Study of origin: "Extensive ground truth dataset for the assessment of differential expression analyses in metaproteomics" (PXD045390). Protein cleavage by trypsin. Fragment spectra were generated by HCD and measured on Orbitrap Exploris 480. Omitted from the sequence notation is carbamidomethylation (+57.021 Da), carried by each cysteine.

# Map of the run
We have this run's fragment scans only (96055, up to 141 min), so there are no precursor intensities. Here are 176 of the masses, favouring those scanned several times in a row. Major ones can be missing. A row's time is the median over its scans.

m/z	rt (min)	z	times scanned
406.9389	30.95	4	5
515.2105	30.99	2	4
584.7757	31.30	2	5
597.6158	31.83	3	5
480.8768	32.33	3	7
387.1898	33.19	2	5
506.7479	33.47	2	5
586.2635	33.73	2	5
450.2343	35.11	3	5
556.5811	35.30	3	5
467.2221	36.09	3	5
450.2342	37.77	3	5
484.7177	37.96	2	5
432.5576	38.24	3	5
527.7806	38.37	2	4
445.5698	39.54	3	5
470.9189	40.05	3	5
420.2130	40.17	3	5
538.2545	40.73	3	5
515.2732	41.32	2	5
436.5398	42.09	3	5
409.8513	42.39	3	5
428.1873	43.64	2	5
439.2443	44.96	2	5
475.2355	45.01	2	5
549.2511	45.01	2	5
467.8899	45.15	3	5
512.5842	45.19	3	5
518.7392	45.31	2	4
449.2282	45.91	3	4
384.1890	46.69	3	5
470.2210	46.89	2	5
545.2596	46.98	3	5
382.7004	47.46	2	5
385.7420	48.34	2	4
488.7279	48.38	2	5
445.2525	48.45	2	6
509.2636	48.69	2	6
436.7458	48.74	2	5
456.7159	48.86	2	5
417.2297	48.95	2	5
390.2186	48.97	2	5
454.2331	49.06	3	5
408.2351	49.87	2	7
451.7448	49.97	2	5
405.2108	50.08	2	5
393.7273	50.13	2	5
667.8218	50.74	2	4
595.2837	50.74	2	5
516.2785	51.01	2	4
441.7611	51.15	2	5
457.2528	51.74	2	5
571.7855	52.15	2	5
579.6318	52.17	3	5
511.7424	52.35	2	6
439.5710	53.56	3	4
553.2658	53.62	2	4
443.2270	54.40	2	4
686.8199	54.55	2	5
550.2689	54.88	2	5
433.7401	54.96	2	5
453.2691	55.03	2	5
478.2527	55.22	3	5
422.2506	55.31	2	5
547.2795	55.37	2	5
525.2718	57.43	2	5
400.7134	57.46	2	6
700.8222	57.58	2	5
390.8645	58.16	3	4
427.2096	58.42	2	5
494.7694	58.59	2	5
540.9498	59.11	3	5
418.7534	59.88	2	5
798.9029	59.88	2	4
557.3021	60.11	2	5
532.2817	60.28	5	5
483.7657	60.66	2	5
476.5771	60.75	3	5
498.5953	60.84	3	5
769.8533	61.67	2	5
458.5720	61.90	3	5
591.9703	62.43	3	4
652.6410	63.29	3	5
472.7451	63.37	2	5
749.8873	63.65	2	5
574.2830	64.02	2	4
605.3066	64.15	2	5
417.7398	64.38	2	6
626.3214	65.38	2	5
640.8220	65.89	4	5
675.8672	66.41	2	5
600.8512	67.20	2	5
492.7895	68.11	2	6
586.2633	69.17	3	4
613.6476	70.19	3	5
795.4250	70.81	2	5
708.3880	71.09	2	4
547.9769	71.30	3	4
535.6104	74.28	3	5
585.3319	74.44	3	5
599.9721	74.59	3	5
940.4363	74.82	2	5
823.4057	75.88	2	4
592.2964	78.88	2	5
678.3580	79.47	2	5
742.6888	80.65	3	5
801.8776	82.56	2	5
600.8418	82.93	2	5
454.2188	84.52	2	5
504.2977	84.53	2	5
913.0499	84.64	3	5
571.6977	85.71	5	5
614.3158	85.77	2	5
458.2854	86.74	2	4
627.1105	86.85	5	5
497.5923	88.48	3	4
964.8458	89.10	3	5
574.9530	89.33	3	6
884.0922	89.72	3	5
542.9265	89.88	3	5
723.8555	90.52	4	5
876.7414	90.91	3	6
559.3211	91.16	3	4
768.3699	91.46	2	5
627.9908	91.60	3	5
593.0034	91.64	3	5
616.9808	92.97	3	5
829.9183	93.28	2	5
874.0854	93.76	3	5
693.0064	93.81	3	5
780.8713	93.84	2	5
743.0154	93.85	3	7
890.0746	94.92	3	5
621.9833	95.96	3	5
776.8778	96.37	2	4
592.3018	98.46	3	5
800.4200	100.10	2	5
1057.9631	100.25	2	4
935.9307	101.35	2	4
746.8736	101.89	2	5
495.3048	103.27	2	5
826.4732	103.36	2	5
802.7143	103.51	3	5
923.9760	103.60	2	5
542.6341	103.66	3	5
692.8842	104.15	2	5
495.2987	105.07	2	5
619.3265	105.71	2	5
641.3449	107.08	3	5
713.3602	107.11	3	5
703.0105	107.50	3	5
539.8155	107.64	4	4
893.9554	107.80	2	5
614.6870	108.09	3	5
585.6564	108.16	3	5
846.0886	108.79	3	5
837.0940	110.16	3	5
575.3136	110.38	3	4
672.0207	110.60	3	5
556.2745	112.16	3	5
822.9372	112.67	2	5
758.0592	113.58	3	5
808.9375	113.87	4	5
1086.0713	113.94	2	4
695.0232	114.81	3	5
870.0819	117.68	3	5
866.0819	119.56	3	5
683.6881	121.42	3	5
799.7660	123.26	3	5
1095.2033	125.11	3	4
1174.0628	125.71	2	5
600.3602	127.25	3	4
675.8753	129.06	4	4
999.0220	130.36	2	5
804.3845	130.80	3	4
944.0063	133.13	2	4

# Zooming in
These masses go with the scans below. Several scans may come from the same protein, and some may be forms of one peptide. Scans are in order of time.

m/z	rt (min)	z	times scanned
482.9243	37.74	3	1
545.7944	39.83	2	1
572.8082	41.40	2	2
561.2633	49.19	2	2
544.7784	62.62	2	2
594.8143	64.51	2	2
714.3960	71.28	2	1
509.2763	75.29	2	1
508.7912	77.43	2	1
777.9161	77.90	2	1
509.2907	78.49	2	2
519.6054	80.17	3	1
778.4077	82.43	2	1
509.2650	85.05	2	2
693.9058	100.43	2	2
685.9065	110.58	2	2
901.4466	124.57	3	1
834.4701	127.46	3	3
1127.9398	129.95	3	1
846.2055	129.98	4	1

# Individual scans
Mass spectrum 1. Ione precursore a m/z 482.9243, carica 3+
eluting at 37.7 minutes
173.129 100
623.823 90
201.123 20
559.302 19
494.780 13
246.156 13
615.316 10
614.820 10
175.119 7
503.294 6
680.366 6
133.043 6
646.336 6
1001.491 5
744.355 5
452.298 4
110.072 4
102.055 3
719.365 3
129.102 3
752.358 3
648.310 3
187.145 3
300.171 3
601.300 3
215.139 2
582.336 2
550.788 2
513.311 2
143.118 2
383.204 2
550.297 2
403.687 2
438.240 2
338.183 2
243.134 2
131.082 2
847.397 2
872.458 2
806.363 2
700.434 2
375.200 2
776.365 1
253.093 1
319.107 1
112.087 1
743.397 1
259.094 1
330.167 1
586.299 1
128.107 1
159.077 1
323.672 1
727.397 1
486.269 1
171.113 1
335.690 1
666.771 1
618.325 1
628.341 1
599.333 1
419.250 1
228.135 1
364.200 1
Best hit: SLEEIRTDKEAR
Est. probability: 99%
From: Short-chain dehydrogenase/oxidoreductase (RL1456, Q1MJA9, Rhizobium johnstonii)
Identified fragments:
mz,ion
102.055,imm(E)
112.087,imm(R-NH3)
173.129,a2+
175.119,y1+
201.123,b2+
215.139,int(LE-CO)
243.134,int(LE)
246.156,y2+
259.094,int(EE)
330.167,b3+
375.200,y3+
438.240,y7++
486.269,y4-NH3+
494.780,y8++
503.294,y4+
550.297,y9-H2O++
550.788,y9-NH3++
559.302,y9++
614.820,y10-H2O++
615.316,y10-NH3++
618.325,y5+
623.823,y10++
680.366,y11++
719.365,y6+
Further peaks fit a co-eluting peptide: RVPVM[+15.9949]AGAGSNNTR, 3+, precursor 482.58. Ions: b4+ 452.298, b5+ 599.333, y6+ 648.310, b7+ 727.397, y8+ 776.365, y9+ 847.397

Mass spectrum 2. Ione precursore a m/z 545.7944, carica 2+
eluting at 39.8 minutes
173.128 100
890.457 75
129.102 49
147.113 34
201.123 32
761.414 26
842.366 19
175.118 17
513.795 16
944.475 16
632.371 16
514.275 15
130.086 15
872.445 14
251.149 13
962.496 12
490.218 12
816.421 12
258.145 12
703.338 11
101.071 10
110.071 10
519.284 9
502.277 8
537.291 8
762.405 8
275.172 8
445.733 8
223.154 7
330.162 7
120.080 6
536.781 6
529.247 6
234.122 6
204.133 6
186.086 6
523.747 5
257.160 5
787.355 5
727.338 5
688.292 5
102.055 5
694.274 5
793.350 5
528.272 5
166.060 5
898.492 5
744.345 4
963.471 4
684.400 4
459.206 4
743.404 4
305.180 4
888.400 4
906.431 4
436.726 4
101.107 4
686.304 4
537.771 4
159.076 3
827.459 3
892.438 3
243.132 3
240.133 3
Compared with scan 1, this peptide measures about 356.18 Da lighter. Shared peaks include that scan's b2+ and b3+. Shifted by that mass, divided by the ion's charge: scan 1's y4+ to 147.113 (y1+ here), y10++ to 445.733 (y7++ here), y11++ to 502.277 (y8++ here).
Best hit: SLEEIRTDK
Est. probability: 90%
From: Short-chain dehydrogenase/oxidoreductase (RL1456, Q1MJA9, Rhizobium johnstonii)
Identified fragments:
mz,ion
101.107,imm(K)
102.055,imm(E)
129.102,y1-H2O+
130.086,y1-NH3+
147.113,y1+
173.128,a2+
201.123,b2+
243.132,int(LE)
330.162,b3+
436.726,y7-H2O++
445.733,y7++
459.206,b4+
502.277,y8++
519.284,y4+
536.781,p-H2O++
632.371,y5+
743.404,y6-H2O+
761.414,y6+
872.445,y7-H2O+
890.457,y7+
944.475,b8+

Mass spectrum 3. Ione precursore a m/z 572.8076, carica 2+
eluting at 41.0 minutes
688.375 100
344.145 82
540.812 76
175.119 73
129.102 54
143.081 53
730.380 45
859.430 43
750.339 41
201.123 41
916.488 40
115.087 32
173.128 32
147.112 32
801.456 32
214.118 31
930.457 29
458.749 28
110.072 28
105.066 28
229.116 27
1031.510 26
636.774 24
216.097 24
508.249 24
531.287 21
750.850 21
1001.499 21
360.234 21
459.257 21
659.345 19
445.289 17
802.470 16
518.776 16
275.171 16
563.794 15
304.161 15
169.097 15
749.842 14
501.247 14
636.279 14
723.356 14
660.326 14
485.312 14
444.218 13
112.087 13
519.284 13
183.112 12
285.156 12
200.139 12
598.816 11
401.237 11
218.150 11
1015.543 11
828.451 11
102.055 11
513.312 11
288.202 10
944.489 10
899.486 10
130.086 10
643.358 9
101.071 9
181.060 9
Best hit: LDDLDGAAAKR
Est. probability: 90%
From: Short-chain dehydrogenase/oxidoreductase (RL1456, Q1MJA9, Rhizobium johnstonii)
Identified fragments:
mz,ion
112.087,imm(R-NH3)
175.119,y1+
201.123,a2+
214.118,int(AAA)
229.116,b2+
344.145,b3+
401.237,y8++
445.289,y4+
458.749,y9++
563.794,p-H2O++
688.375,y7+
801.456,y8+
916.488,y9+
1031.510,y10+

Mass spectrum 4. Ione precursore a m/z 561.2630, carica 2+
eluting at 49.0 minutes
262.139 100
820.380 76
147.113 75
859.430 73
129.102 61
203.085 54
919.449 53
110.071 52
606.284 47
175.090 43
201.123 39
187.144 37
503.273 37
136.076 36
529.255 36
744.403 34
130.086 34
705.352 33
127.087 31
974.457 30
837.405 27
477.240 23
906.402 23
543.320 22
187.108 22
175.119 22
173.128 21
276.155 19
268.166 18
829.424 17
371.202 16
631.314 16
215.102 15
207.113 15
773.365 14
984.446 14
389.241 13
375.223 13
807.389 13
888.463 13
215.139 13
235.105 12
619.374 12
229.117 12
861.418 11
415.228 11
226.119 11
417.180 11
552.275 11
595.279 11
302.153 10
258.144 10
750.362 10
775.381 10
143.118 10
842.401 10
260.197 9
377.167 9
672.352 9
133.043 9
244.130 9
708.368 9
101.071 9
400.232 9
Best hit: AMVDVESGSAR
Est. probability: 90%
From: D-amino acid oxidase (pRL120735, Q1M382, Rhizobium johnstonii)
Identified fragments:
mz,ion
175.090,a2+
175.119,y1+
203.085,b2+
302.153,b3+
417.180,b4+
477.240,y5+
606.284,y6+
705.352,y7+
820.380,y8+
919.449,y9+
Further peaks fit a co-eluting peptide: DVRPYIDDK, 2+, precursor 560.78. Ions: y1+ 147.113, b2+ 215.102, y2+ 262.139, b3+ 371.202, y3+ 377.167, b6+ 744.403, y6+ 750.362, b7+ 859.430, b8+ 974.457

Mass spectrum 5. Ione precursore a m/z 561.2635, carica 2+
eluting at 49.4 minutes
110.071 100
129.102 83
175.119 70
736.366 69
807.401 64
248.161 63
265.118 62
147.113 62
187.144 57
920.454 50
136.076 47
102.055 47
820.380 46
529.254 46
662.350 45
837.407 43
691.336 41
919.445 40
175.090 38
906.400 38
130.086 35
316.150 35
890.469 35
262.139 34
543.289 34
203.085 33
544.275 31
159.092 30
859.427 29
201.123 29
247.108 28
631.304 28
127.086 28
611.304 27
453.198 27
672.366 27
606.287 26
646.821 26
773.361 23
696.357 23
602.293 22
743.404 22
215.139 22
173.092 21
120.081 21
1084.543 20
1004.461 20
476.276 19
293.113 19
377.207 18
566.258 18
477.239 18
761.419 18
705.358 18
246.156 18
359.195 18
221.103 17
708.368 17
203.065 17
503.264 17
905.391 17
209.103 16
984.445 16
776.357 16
The same precursor as scan 4 and at about the same time. The peaks in common include scan 4's b2+, y1+, y5+, y6+, y7+, y8+ and y9+.
Best hit: AMVDVESGSAR
Est. probability: 90%
From: D-amino acid oxidase (pRL120735, Q1M382, Rhizobium johnstonii)
Identified fragments:
mz,ion
102.055,imm(E)
175.090,a2+
175.119,y1+
203.085,b2+
246.156,y2+
477.239,y5+
606.287,y6+
705.358,y7+
820.380,y8+
919.445,y9+

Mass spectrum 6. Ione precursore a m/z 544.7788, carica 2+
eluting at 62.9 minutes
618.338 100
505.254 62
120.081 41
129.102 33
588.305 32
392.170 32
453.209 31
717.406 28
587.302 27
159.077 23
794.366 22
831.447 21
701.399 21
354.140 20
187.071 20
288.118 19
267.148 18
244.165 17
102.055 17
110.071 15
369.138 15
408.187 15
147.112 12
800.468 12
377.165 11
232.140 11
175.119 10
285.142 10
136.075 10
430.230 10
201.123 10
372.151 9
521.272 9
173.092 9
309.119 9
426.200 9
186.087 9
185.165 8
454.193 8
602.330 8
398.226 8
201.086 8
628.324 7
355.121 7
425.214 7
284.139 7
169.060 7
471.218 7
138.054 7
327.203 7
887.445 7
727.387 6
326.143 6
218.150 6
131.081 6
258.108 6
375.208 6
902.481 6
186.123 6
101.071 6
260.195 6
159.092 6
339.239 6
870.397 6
Best hit: EGANVLLCGR
Est. probability: 99%
From: Short-chain dehydrogenase/oxidoreductase (RL1456, Q1MJA9, Rhizobium johnstonii)
Identified fragments:
mz,ion
102.055,a1+
159.077,a2+
169.060,b2-H2O+
175.119,y1+
186.087,int(AN)
187.071,b2+
232.140,y2+
258.108,b3+
327.203,int(NVL)
354.140,b4-H2O+
355.121,b4-NH3+
372.151,b4+
392.170,y3+
453.209,b5-H2O+
454.193,b5-NH3+
471.218,b5+
505.254,y4+
618.338,y5+
717.406,y6+
831.447,y7+
902.481,y8+

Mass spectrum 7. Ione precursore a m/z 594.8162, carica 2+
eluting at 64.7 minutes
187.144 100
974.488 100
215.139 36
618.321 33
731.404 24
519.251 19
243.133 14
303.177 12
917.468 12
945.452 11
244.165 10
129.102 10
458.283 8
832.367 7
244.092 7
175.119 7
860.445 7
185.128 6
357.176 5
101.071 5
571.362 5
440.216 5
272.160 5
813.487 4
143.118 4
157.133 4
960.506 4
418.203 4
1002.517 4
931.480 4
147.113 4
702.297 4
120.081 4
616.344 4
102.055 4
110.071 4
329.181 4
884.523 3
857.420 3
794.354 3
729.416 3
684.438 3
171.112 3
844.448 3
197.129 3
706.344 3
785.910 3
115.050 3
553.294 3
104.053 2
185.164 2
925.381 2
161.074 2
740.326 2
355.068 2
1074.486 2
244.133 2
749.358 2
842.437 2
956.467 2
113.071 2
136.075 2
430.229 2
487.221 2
Best hit: TLGGEIVTDAGR
Est. probability: 99%
From: D-amino acid oxidase (pRL120735, Q1M382, Rhizobium johnstonii)
Identified fragments:
mz,ion
102.055,imm(E)
115.050,int(GG)
143.118,int(LG-CO)
171.112,int(LG)
175.119,y1+
187.144,a2+
197.129,b2-H2O+
215.139,b2+
243.133,int(EI)
244.092,int(GGE)
244.165,a3+
272.160,b3+
303.177,y3+
329.181,b4+
357.176,int(LGGE)
418.203,y4+
440.216,b5-H2O+
519.251,y5+
553.294,b6-H2O+
618.321,y6+
731.404,y7+
842.437,y8-H2O+
860.445,y8+
917.468,y9+
974.488,y10+
Further peaks fit a co-eluting peptide: GMASDIEIQAR, 2+, precursor 595.79. Ions: y5+ 616.344, y7+ 844.448, y8+ 931.480, y9+ 1002.517

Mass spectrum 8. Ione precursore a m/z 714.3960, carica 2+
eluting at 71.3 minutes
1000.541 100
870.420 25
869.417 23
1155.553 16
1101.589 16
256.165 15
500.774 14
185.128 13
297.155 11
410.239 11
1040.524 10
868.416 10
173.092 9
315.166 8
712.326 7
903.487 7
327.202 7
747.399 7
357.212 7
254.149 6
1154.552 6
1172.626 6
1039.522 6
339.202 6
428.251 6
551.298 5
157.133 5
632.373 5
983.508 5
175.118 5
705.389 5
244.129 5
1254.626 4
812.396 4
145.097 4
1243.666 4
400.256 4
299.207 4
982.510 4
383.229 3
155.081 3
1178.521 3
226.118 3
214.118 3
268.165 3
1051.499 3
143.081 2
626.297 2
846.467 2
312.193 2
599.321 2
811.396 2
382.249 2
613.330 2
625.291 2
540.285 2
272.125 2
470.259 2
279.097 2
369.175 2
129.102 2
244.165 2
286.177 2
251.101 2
Best hit: IAAATPGVDASVVTR
Est. probability: 99%
From: D-amino acid oxidase (pRL120735, Q1M382, Rhizobium johnstonii)
Identified fragments:
mz,ion
143.081,int(AA)
155.081,int(PG)
157.133,a2+
175.118,y1+
185.128,b2+
214.118,int(AAA)
226.118,int(AAT-H2O)
244.129,int(AAT)
254.149,int(PGV)
256.165,b3+
268.165,int(SVV-H2O)
272.125,int(GVD)
286.177,int(SVV)
299.207,a4+
315.166,int(AAAT)
327.202,b4+
357.212,int(ASVV)
369.175,int(PGVD)
400.256,a5+
410.239,b5-H2O+
428.251,b5+
500.774,y10++
551.298,y11++
613.330,y13-H2O++
632.373,y6+
705.389,p-H2O++
747.399,y7+
846.467,y8+
903.487,y9+
983.508,y10-NH3+
1000.541,y10+
1101.589,y11+
1172.626,y12+
1243.666,y13+
Further peaks fit a co-eluting peptide: ATVDGLGVSAYSER, 2+, precursor 712.85. Ions: b2+ 173.092, y5+ 625.291, y6+ 712.326, y7+ 811.396, y8+ 868.416

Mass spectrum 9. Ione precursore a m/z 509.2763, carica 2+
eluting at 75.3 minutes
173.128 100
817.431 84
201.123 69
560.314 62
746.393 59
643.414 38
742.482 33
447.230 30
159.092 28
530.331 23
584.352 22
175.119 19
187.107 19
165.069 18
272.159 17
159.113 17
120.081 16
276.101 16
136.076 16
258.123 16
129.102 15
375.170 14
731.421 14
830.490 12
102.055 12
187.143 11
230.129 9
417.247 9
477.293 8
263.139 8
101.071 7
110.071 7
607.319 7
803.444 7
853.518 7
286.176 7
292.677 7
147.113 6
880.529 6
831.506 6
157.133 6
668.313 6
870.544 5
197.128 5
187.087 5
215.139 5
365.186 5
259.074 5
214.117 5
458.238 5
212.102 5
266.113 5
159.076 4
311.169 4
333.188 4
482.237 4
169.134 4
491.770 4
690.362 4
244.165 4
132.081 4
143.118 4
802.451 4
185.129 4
Best hit: SLAWLNSAR
Est. probability: 99%
From: D-amino acid oxidase (pRL120735, Q1M382, Rhizobium johnstonii)
Identified fragments:
mz,ion
157.133,int(LA-CO)
159.076,int(SA)
159.092,imm(W)
173.128,a2+
175.119,y1+
185.129,int(LA)
201.123,b2+
230.129,int(AW-CO)
244.165,a3+
258.123,int(AW)
272.159,b3+
333.188,y3+
365.186,y6-NH3++
447.230,y4+
458.238,b4+
560.314,y5+
746.393,y6+
817.431,y7+
Further peaks fit a co-eluting peptide: M[+15.9949]QVILLER, 2+, precursor 509.29. Ions: b2+ 276.101, b3+ 375.170, y3+ 417.247, y4+ 530.331, y5+ 643.414, y6+ 742.482, y7+ 870.544

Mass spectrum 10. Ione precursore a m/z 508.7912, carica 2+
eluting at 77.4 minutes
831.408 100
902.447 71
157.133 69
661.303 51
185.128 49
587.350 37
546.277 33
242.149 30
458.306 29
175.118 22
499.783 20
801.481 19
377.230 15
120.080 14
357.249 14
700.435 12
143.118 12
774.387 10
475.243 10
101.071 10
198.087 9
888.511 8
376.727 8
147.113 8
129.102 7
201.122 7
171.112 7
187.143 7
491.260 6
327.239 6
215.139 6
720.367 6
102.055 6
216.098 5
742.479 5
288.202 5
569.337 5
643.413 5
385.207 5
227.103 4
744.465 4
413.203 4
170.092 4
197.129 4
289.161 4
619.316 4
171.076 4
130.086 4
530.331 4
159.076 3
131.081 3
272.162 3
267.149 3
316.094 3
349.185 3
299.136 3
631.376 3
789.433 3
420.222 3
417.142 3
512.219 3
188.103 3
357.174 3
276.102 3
Best hit: QSTLEGLLR
Est. probability: 99%
From: D-amino acid oxidase (pRL120735, Q1M382, Rhizobium johnstonii)
Identified fragments:
mz,ion
101.071,a1+
102.055,imm(E)
175.118,y1+
188.103,a2+
198.087,b2-H2O+
216.098,b2+
288.202,y2+
299.136,b3-H2O+
413.203,b4-NH3+
458.306,y4+
499.783,p-H2O++
569.337,y5-H2O+
587.350,y5+
700.435,y6+
801.481,y7+
888.511,y8+
Further peaks fit a co-eluting peptide: IAGLDAWNR, 2+, precursor 508.27. Ions: b2+ 185.128, b3+ 242.149, y2+ 289.161, y3+ 475.243, y4+ 546.277, y5+ 661.303, y6+ 774.387, y7+ 831.408, y8+ 902.447

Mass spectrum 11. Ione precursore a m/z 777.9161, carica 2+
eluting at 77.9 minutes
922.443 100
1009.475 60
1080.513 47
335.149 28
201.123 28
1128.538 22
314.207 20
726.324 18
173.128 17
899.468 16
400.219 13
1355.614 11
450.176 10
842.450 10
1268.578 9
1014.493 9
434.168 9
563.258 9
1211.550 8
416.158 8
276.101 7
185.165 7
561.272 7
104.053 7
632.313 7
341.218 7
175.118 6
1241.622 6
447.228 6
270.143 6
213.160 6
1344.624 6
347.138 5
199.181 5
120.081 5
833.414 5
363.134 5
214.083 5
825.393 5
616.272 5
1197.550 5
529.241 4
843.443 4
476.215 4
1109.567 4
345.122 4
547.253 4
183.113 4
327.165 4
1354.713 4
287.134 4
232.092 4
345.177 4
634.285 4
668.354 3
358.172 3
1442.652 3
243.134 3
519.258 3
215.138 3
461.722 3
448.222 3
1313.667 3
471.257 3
Best hit: TVLINDGPLANGASGR
Est. probability: 99%
From: D-amino acid oxidase (pRL120735, Q1M382, Rhizobium johnstonii)
Identified fragments:
mz,ion
173.128,a2+
175.118,y1+
183.113,b2-H2O+
201.123,b2+
314.207,b3+
341.218,int(LIN)
447.228,y5+
561.272,y6+
632.313,y7+
842.450,y9+
899.468,y10+
1014.493,y11+
1128.538,y12+
1241.622,y13+
1354.713,y14+
Further peaks fit a co-eluting peptide: LSSGMASPVYIDCR, 2+, precursor 778.36. Ions: y2+ 335.149, b4+ 345.177, y3+ 450.176, b5+ 476.215, b6+ 547.253, y4+ 563.258, b7+ 634.285, y5+ 726.324, y6+ 825.393, y7+ 922.443, y8+ 1009.475, y9+ 1080.513, y10+ 1211.550, y11+ 1268.578, y12+ 1355.614

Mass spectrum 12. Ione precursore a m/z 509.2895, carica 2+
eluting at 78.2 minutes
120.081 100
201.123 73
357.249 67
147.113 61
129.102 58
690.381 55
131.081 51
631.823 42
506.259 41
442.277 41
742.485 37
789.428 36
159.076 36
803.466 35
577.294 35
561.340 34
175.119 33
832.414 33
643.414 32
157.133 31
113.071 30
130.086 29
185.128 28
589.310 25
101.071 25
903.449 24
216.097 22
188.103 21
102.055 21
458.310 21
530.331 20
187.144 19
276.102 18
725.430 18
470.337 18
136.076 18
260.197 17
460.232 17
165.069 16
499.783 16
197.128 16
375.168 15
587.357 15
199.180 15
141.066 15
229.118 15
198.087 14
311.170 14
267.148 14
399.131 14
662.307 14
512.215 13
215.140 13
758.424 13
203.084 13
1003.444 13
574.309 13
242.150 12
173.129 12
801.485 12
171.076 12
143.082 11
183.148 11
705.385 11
Best hit: QSTLEGLLR at M+1
Est. probability: 50%
Alternatives: M[+15.9949]QVILLER (confidence 15%)
From: D-amino acid oxidase (pRL120735, Q1M382, Rhizobium johnstonii), if the peptide is right
Identified fragments (top candidate):
mz,ion
101.071,a1+
102.055,imm(E)
175.119,y1+
188.103,a2+
198.087,b2-H2O+
216.097,b2+
458.310,y4+
499.783,p-H2O++
587.357,y5+
801.485,y7+

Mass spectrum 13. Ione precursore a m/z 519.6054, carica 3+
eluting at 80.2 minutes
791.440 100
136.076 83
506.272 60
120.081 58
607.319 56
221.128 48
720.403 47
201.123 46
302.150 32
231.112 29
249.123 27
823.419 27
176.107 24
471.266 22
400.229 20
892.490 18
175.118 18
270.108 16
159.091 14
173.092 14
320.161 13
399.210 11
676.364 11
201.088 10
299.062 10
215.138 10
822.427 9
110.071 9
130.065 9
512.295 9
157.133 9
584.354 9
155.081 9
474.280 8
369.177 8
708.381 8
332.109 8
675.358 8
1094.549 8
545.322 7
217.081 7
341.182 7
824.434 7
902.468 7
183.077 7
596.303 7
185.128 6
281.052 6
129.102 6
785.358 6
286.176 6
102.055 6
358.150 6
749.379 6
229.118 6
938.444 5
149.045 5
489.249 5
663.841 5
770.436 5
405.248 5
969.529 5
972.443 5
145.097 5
Best hit: DLGYHAQWLAPQR at M+2
Est. probability: 80%
From: D-amino acid oxidase (pRL120735, Q1M382, Rhizobium johnstonii), if the peptide is right
Identified fragments:
mz,ion
110.071,imm(H)
136.076,imm(Y)
159.091,imm(W)
175.118,y1+
201.123,a2+
229.118,b2+
358.150,int(GYH)
400.229,y3+
471.266,y4+
584.354,y5+
663.841,y11++
770.436,y6+
785.358,b7+
969.529,y8+

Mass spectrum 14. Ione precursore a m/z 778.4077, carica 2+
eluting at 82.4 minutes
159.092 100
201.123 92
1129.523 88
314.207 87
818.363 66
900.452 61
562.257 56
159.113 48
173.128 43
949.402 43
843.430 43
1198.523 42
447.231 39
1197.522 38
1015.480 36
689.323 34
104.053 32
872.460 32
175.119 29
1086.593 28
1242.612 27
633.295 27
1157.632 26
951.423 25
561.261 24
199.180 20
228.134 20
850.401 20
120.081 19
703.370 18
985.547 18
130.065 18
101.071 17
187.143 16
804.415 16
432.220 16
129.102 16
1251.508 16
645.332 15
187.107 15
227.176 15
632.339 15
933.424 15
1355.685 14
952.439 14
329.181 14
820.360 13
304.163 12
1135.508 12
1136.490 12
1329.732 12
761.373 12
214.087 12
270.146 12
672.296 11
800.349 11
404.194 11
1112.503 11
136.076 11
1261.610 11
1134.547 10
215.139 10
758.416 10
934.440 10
Relative to scan 11, this peptide measures about 0.98 Da heavier. Recurring here: scan 11's b2+, b3+, y1+ and y5+. Moved by the same mass: scan 11's y6+ to 562.257, y7+ to 633.295, y9+ to 843.430, y10+ to 900.452, y11+ to 1015.480.
Best hit: TVLINDGPLAN[+0.9840]GASGR
Est. probability: 99%
From: D-amino acid oxidase (pRL120735, Q1M382, Rhizobium johnstonii)
Identified fragments:
mz,ion
173.128,a2+
175.119,y1+
201.123,b2+
314.207,b3+
447.231,y5+
562.257,y6+
633.295,y7+
843.430,y9+
900.452,y10+
1015.480,y11+
1112.503,y12-NH3+
1129.523,y12+
1242.612,y13+
1355.685,y14+

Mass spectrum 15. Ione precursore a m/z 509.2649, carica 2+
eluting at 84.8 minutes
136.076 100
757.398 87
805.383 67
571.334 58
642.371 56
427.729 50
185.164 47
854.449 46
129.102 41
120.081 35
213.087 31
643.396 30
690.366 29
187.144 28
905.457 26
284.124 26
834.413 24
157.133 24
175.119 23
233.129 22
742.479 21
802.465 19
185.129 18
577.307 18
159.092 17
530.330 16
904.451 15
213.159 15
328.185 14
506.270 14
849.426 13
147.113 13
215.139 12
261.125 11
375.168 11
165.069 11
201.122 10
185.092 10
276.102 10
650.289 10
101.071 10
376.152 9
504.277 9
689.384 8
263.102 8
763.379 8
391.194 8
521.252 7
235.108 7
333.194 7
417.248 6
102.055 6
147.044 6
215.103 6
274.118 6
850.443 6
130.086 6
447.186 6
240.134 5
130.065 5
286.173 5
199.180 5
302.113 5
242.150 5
Best hit: YPDAPWLR
Est. probability: 90%
From: D-amino acid oxidase (pRL120735, Q1M382, Rhizobium johnstonii)
Identified fragments:
mz,ion
136.076,imm(Y)
159.092,imm(W)
175.119,y1+
233.129,a2+
261.125,b2+
284.124,int(PDA)
286.173,y4++
376.152,b3+
427.729,y7++
447.186,b4+
571.334,y4+
642.371,y5+
757.398,y6+
854.449,y7+
Further peaks fit a co-eluting peptide: LAAIEGMWK, 2+, precursor 509.77. Ions: y1+ 147.113, b2+ 185.129, y2+ 333.194, y4+ 521.252, y6+ 763.379, y7+ 834.413, y8+ 905.457

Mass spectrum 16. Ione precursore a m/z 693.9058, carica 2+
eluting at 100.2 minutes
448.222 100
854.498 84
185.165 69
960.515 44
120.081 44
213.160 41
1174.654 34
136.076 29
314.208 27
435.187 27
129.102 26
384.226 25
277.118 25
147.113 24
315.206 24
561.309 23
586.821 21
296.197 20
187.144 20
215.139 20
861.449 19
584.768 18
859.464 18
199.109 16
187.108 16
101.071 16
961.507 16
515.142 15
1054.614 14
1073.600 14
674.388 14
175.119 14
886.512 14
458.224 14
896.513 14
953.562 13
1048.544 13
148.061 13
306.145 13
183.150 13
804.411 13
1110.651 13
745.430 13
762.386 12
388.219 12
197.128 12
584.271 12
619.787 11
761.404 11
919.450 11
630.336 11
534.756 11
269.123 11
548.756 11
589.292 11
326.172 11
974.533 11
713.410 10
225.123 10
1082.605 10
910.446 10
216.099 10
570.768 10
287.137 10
Best hit: VITLTNALLPGM[+15.9949]K
Est. probability: 99%
From: Short-chain dehydrogenase/oxidoreductase (RL1456, Q1MJA9, Rhizobium johnstonii)
Identified fragments:
mz,ion
129.102,y1-H2O+
147.113,y1+
185.165,a2+
213.160,b2+
269.123,int(TNA-H2O)
277.118,y2-NH3+
287.137,int(TNA)
296.197,b3-H2O+
314.208,b3+
384.226,y4-CH4SO+
448.222,y4+
561.309,y5+
674.388,y6+
713.410,b7+
745.430,y7+
859.464,y8+
960.515,y9+
1073.600,y10+
1110.651,y11-CH4SO+
1174.654,y11+

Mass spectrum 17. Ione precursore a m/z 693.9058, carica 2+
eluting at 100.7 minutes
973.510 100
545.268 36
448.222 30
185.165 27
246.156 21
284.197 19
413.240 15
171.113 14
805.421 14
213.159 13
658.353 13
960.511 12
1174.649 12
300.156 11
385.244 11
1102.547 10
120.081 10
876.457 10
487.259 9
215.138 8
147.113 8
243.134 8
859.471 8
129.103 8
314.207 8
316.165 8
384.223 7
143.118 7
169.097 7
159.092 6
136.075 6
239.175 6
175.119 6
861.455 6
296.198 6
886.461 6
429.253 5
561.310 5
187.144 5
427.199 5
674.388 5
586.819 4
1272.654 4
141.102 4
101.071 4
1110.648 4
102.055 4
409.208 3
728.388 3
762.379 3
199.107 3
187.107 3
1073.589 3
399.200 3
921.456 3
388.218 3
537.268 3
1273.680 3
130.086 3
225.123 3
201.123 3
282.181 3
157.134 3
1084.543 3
The same precursor as scan 16 and at about the same time. Shared peaks include that scan's y1+, y4+, y5+, y6+, y8+, y9+, y10+ and y11+.
Best hit: VITLTNALLPGM[+15.9949]K
Est. probability: 99%
From: Short-chain dehydrogenase/oxidoreductase (RL1456, Q1MJA9, Rhizobium johnstonii)
Identified fragments:
mz,ion
129.103,y1-H2O+
130.086,y1-NH3+
147.113,y1+
185.165,a2+
213.159,b2+
296.198,b3-H2O+
314.207,b3+
384.223,y4-CH4SO+
448.222,y4+
561.310,y5+
674.388,y6+
859.471,y8+
960.511,y9+
1073.589,y10+
1110.648,y11-CH4SO+
1174.649,y11+
Further peaks fit a co-eluting peptide: IGIEPAFLPSDAR, 2+, precursor 693.37. Ions: b2+ 171.113, y1+ 175.119, y2+ 246.156, b3+ 284.197, b4+ 413.240, y5+ 545.268, y6+ 658.353, y7+ 805.421, y8+ 876.457, y9+ 973.510, y10+ 1102.547, y12+ 1272.654

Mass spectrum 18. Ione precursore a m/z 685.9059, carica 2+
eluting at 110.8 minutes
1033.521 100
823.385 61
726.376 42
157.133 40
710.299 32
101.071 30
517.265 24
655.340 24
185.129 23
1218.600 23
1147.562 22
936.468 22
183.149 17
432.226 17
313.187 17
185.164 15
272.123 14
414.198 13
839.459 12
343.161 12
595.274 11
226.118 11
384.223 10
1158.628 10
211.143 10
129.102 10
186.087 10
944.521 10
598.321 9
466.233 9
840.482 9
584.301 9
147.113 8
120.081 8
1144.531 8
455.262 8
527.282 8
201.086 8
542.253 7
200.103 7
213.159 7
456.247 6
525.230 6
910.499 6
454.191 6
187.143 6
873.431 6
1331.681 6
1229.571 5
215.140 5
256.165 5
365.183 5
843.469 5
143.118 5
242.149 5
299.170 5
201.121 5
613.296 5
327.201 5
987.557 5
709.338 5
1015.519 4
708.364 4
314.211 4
Against scan 16, this peptide measures about 16.00 Da lighter. The peaks in common include that scan's b2+, b3+ and y1+. Moved by the same mass: that scan's y4+ to 432.226, y8+ to 843.469, y9+ to 944.521.
Best hit: VITLTNALLPGMK
Est. probability: 90%
From: Short-chain dehydrogenase/oxidoreductase (RL1456, Q1MJA9, Rhizobium johnstonii)
Identified fragments:
mz,ion
129.102,y1-H2O+
147.113,y1+
185.164,a2+
213.159,b2+
314.211,b3+
432.226,y4+
843.469,y8+
944.521,y9+
Further peaks fit a co-eluting peptide: ALQAAEAAIANPLLDETSMK, 3+, precursor 686.36. Ions: b2+ 185.129, b3+ 313.187, y3+ 365.183, b4+ 384.223, b5+ 455.262, y4+ 466.233, b6+ 584.301, y5+ 595.274, b7+ 655.340, y6+ 710.299, b8+ 726.376, y7+ 823.385, b9+ 839.459, b10+ 910.499, y8+ 936.468, y9+ 1033.521, y10+ 1147.562, y11+ 1218.600, y12+ 1331.681

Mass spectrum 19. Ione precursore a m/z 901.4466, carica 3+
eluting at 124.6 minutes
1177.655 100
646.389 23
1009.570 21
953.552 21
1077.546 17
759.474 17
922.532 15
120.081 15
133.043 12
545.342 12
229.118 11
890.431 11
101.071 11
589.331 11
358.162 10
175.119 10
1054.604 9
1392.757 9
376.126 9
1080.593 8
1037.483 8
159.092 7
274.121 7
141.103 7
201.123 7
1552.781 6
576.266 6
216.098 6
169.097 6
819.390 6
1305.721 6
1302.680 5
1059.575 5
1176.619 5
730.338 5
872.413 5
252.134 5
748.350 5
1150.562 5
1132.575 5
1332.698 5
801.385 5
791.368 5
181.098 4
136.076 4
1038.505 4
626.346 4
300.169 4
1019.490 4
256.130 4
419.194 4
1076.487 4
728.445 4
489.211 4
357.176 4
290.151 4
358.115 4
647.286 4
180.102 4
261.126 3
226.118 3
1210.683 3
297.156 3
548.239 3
Best hit: VEEFAATAAFLCSQPASYITGSLIR
Est. probability: 90%
From: Short-chain dehydrogenase/oxidoreductase (RL1456, Q1MJA9, Rhizobium johnstonii)
Identified fragments:
mz,ion
101.071,imm(Q)
120.081,imm(F)
133.043,imm(C(cam))
136.076,imm(Y)
141.103,int(PA-CO)
169.097,int(PA)
175.119,y1+
201.123,a2+
216.098,int(SQ)
226.118,int(QP)
229.118,b2+
256.130,int(PAS)
274.121,int(LC)
290.151,int(FAA)
297.156,int(QPA)
358.115,int(CSQ-H2O)
358.162,b3+
376.126,int(CSQ)
419.194,int(EFAA)
489.211,int(LCSQ)
545.342,y5+
576.266,b5+
589.331,y11++
646.389,y6+
730.338,b7-H2O+
748.350,b7+
759.474,y7+
801.385,b8-H2O+
819.390,b8+
872.413,b9-H2O+
890.431,b9+
922.532,y8+
1009.570,y9+
1019.490,b10-H2O+
1037.483,b10+
1080.593,y10+
1132.575,b11-H2O+
1177.655,y11+
1305.721,y12+
1392.757,y13+
1552.781,y14+

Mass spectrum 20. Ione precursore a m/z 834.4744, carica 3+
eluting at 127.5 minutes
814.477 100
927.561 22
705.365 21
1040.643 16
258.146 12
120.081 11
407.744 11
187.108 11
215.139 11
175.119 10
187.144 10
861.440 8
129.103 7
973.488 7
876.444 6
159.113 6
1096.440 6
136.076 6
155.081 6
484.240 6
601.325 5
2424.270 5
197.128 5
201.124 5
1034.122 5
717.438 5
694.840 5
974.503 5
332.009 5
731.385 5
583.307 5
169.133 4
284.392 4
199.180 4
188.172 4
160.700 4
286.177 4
Best hit: TLASEVAGFGVTTNLLLPGSILTAR
Est. probability: 90%
From: Short-chain dehydrogenase/oxidoreductase (RL1456, Q1MJA9, Rhizobium johnstonii)
Identified fragments:
mz,ion
120.081,imm(F)
155.081,int(PG)
175.119,y1+
187.144,a2+
197.128,b2-H2O+
201.124,int(VT)
215.139,b2+
258.146,int(GVT)
286.177,b3+
407.744,y8++
484.240,b5-H2O+
583.307,b6-H2O+
601.325,b6+
814.477,y8+
876.444,b9+
927.561,y9+
1040.643,y10+

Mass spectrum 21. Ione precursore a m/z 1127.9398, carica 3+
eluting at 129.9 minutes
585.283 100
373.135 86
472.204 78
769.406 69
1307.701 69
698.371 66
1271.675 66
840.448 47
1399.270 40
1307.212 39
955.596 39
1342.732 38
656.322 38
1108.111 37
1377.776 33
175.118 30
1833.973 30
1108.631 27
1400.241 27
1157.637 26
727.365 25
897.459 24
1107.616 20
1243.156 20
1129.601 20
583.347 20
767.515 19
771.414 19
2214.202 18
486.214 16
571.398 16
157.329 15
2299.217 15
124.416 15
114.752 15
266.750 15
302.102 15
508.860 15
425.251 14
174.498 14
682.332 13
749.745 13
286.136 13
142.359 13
Best hit: DADAVLLAAGGDVPAIVAEAGQHIGDSTPVALLVR
Est. probability: 90%
From: D-amino acid oxidase (pRL120735, Q1M382, Rhizobium johnstonii)
Identified fragments:
mz,ion
175.118,y1+
302.102,b3+
373.135,b4+
472.204,b5+
571.398,y5+
585.283,b6+
698.371,b7+
767.515,y7+
769.406,b8+
840.448,b9+
897.459,b10+
955.596,y9+
1107.616,y22++
1108.111,y22++ isotope
1243.156,y25++
1271.675,y26++
1307.212,y27++
1342.732,y28++
1377.776,y13+
1399.270,y29++
1833.973,y18+
2214.202,y22+

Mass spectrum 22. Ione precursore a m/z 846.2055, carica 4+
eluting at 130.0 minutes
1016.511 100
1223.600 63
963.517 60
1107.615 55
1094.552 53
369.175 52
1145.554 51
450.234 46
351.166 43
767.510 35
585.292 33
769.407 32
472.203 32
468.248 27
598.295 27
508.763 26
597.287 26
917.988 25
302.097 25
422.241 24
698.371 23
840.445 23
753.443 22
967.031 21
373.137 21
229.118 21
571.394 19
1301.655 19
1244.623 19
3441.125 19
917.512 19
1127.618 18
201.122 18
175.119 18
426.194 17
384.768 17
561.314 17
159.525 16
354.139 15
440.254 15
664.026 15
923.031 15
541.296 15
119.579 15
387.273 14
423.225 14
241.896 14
The same neutral mass as scan 21, at another charge and at about the same time. Shared peaks include that scan's b6+, b7+, b8+, b9+, y1+, y5+, y7+ and y22++.
Best hit: DADAVLLAAGGDVPAIVAEAGQHIGDSTPVALLVR
Est. probability: 90%
From: D-amino acid oxidase (pRL120735, Q1M382, Rhizobium johnstonii)
Identified fragments:
mz,ion
175.119,y1+
302.097,b3+
369.175,int(GDVP)
373.137,b4+
387.273,y3+
472.203,b5+
571.394,y5+
585.292,b6+
698.371,b7+
767.510,y7+
769.407,b8+
840.445,b9+
917.512,y18++
967.031,y19++
1107.615,y22++

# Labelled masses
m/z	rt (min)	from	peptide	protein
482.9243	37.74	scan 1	SLEEIRTDKEAR	Short-chain dehydrogenase/oxidoreductase (Q1MJA9)
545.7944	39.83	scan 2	SLEEIRTDK	Short-chain dehydrogenase/oxidoreductase (Q1MJA9)
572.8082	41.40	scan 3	LDDLDGAAAKR	Short-chain dehydrogenase/oxidoreductase (Q1MJA9)
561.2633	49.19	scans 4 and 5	AMVDVESGSAR	D-amino acid oxidase (Q1M382)
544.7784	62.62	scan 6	EGANVLLCGR	Short-chain dehydrogenase/oxidoreductase (Q1MJA9)
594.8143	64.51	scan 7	TLGGEIVTDAGR	D-amino acid oxidase (Q1M382)
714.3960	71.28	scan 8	IAAATPGVDASVVTR	D-amino acid oxidase (Q1M382)
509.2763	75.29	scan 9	SLAWLNSAR	D-amino acid oxidase (Q1M382)
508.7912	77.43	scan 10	QSTLEGLLR	D-amino acid oxidase (Q1M382)
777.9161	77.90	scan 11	TVLINDGPLANGASGR	D-amino acid oxidase (Q1M382)
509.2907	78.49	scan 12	QSTLEGLLR at M+1 (uncertain)	D-amino acid oxidase (Q1M382), if the peptide is right
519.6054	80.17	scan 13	DLGYHAQWLAPQR at M+2 (uncertain)	D-amino acid oxidase (Q1M382), if the peptide is right
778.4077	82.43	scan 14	TVLINDGPLAN[+0.9840]GASGR	D-amino acid oxidase (Q1M382)
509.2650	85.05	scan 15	YPDAPWLR	D-amino acid oxidase (Q1M382)
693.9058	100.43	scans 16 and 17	VITLTNALLPGM[+15.9949]K	Short-chain dehydrogenase/oxidoreductase (Q1MJA9)
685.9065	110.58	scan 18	VITLTNALLPGMK	Short-chain dehydrogenase/oxidoreductase (Q1MJA9)
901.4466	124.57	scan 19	VEEFAATAAFLCSQPASYITGSLIR	Short-chain dehydrogenase/oxidoreductase (Q1MJA9)
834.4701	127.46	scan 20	TLASEVAGFGVTTNLLLPGSILTAR	Short-chain dehydrogenase/oxidoreductase (Q1MJA9)
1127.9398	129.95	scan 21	DADAVLLAAGGDVPAIVAEAGQHIGDSTPVALLVR	D-amino acid oxidase (Q1M382)
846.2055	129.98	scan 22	DADAVLLAAGGDVPAIVAEAGQHIGDSTPVALLVR	D-amino acid oxidase (Q1M382)

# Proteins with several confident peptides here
- Scans 1, 2, 3, 6, 16, 17, 18, 19 and 20: 7 peptides of Short-chain dehydrogenase/oxidoreductase (RL1456, Q1MJA9, Rhizobium johnstonii). These scans cover residues 30-39, 120-132, 170-205, 209-220 and 229-253 of its 262 residues.
- Scans 4, 5, 7, 8, 9, 10, 11, 14, 15, 21 and 22: 8 peptides of D-amino acid oxidase (pRL120735, Q1M382, Rhizobium johnstonii). These scans cover residues 33-57, 81-88, 126-140, 167-189, 200-234 and 284-292 of its 378 residues. Scans 12 and 13 may belong here too.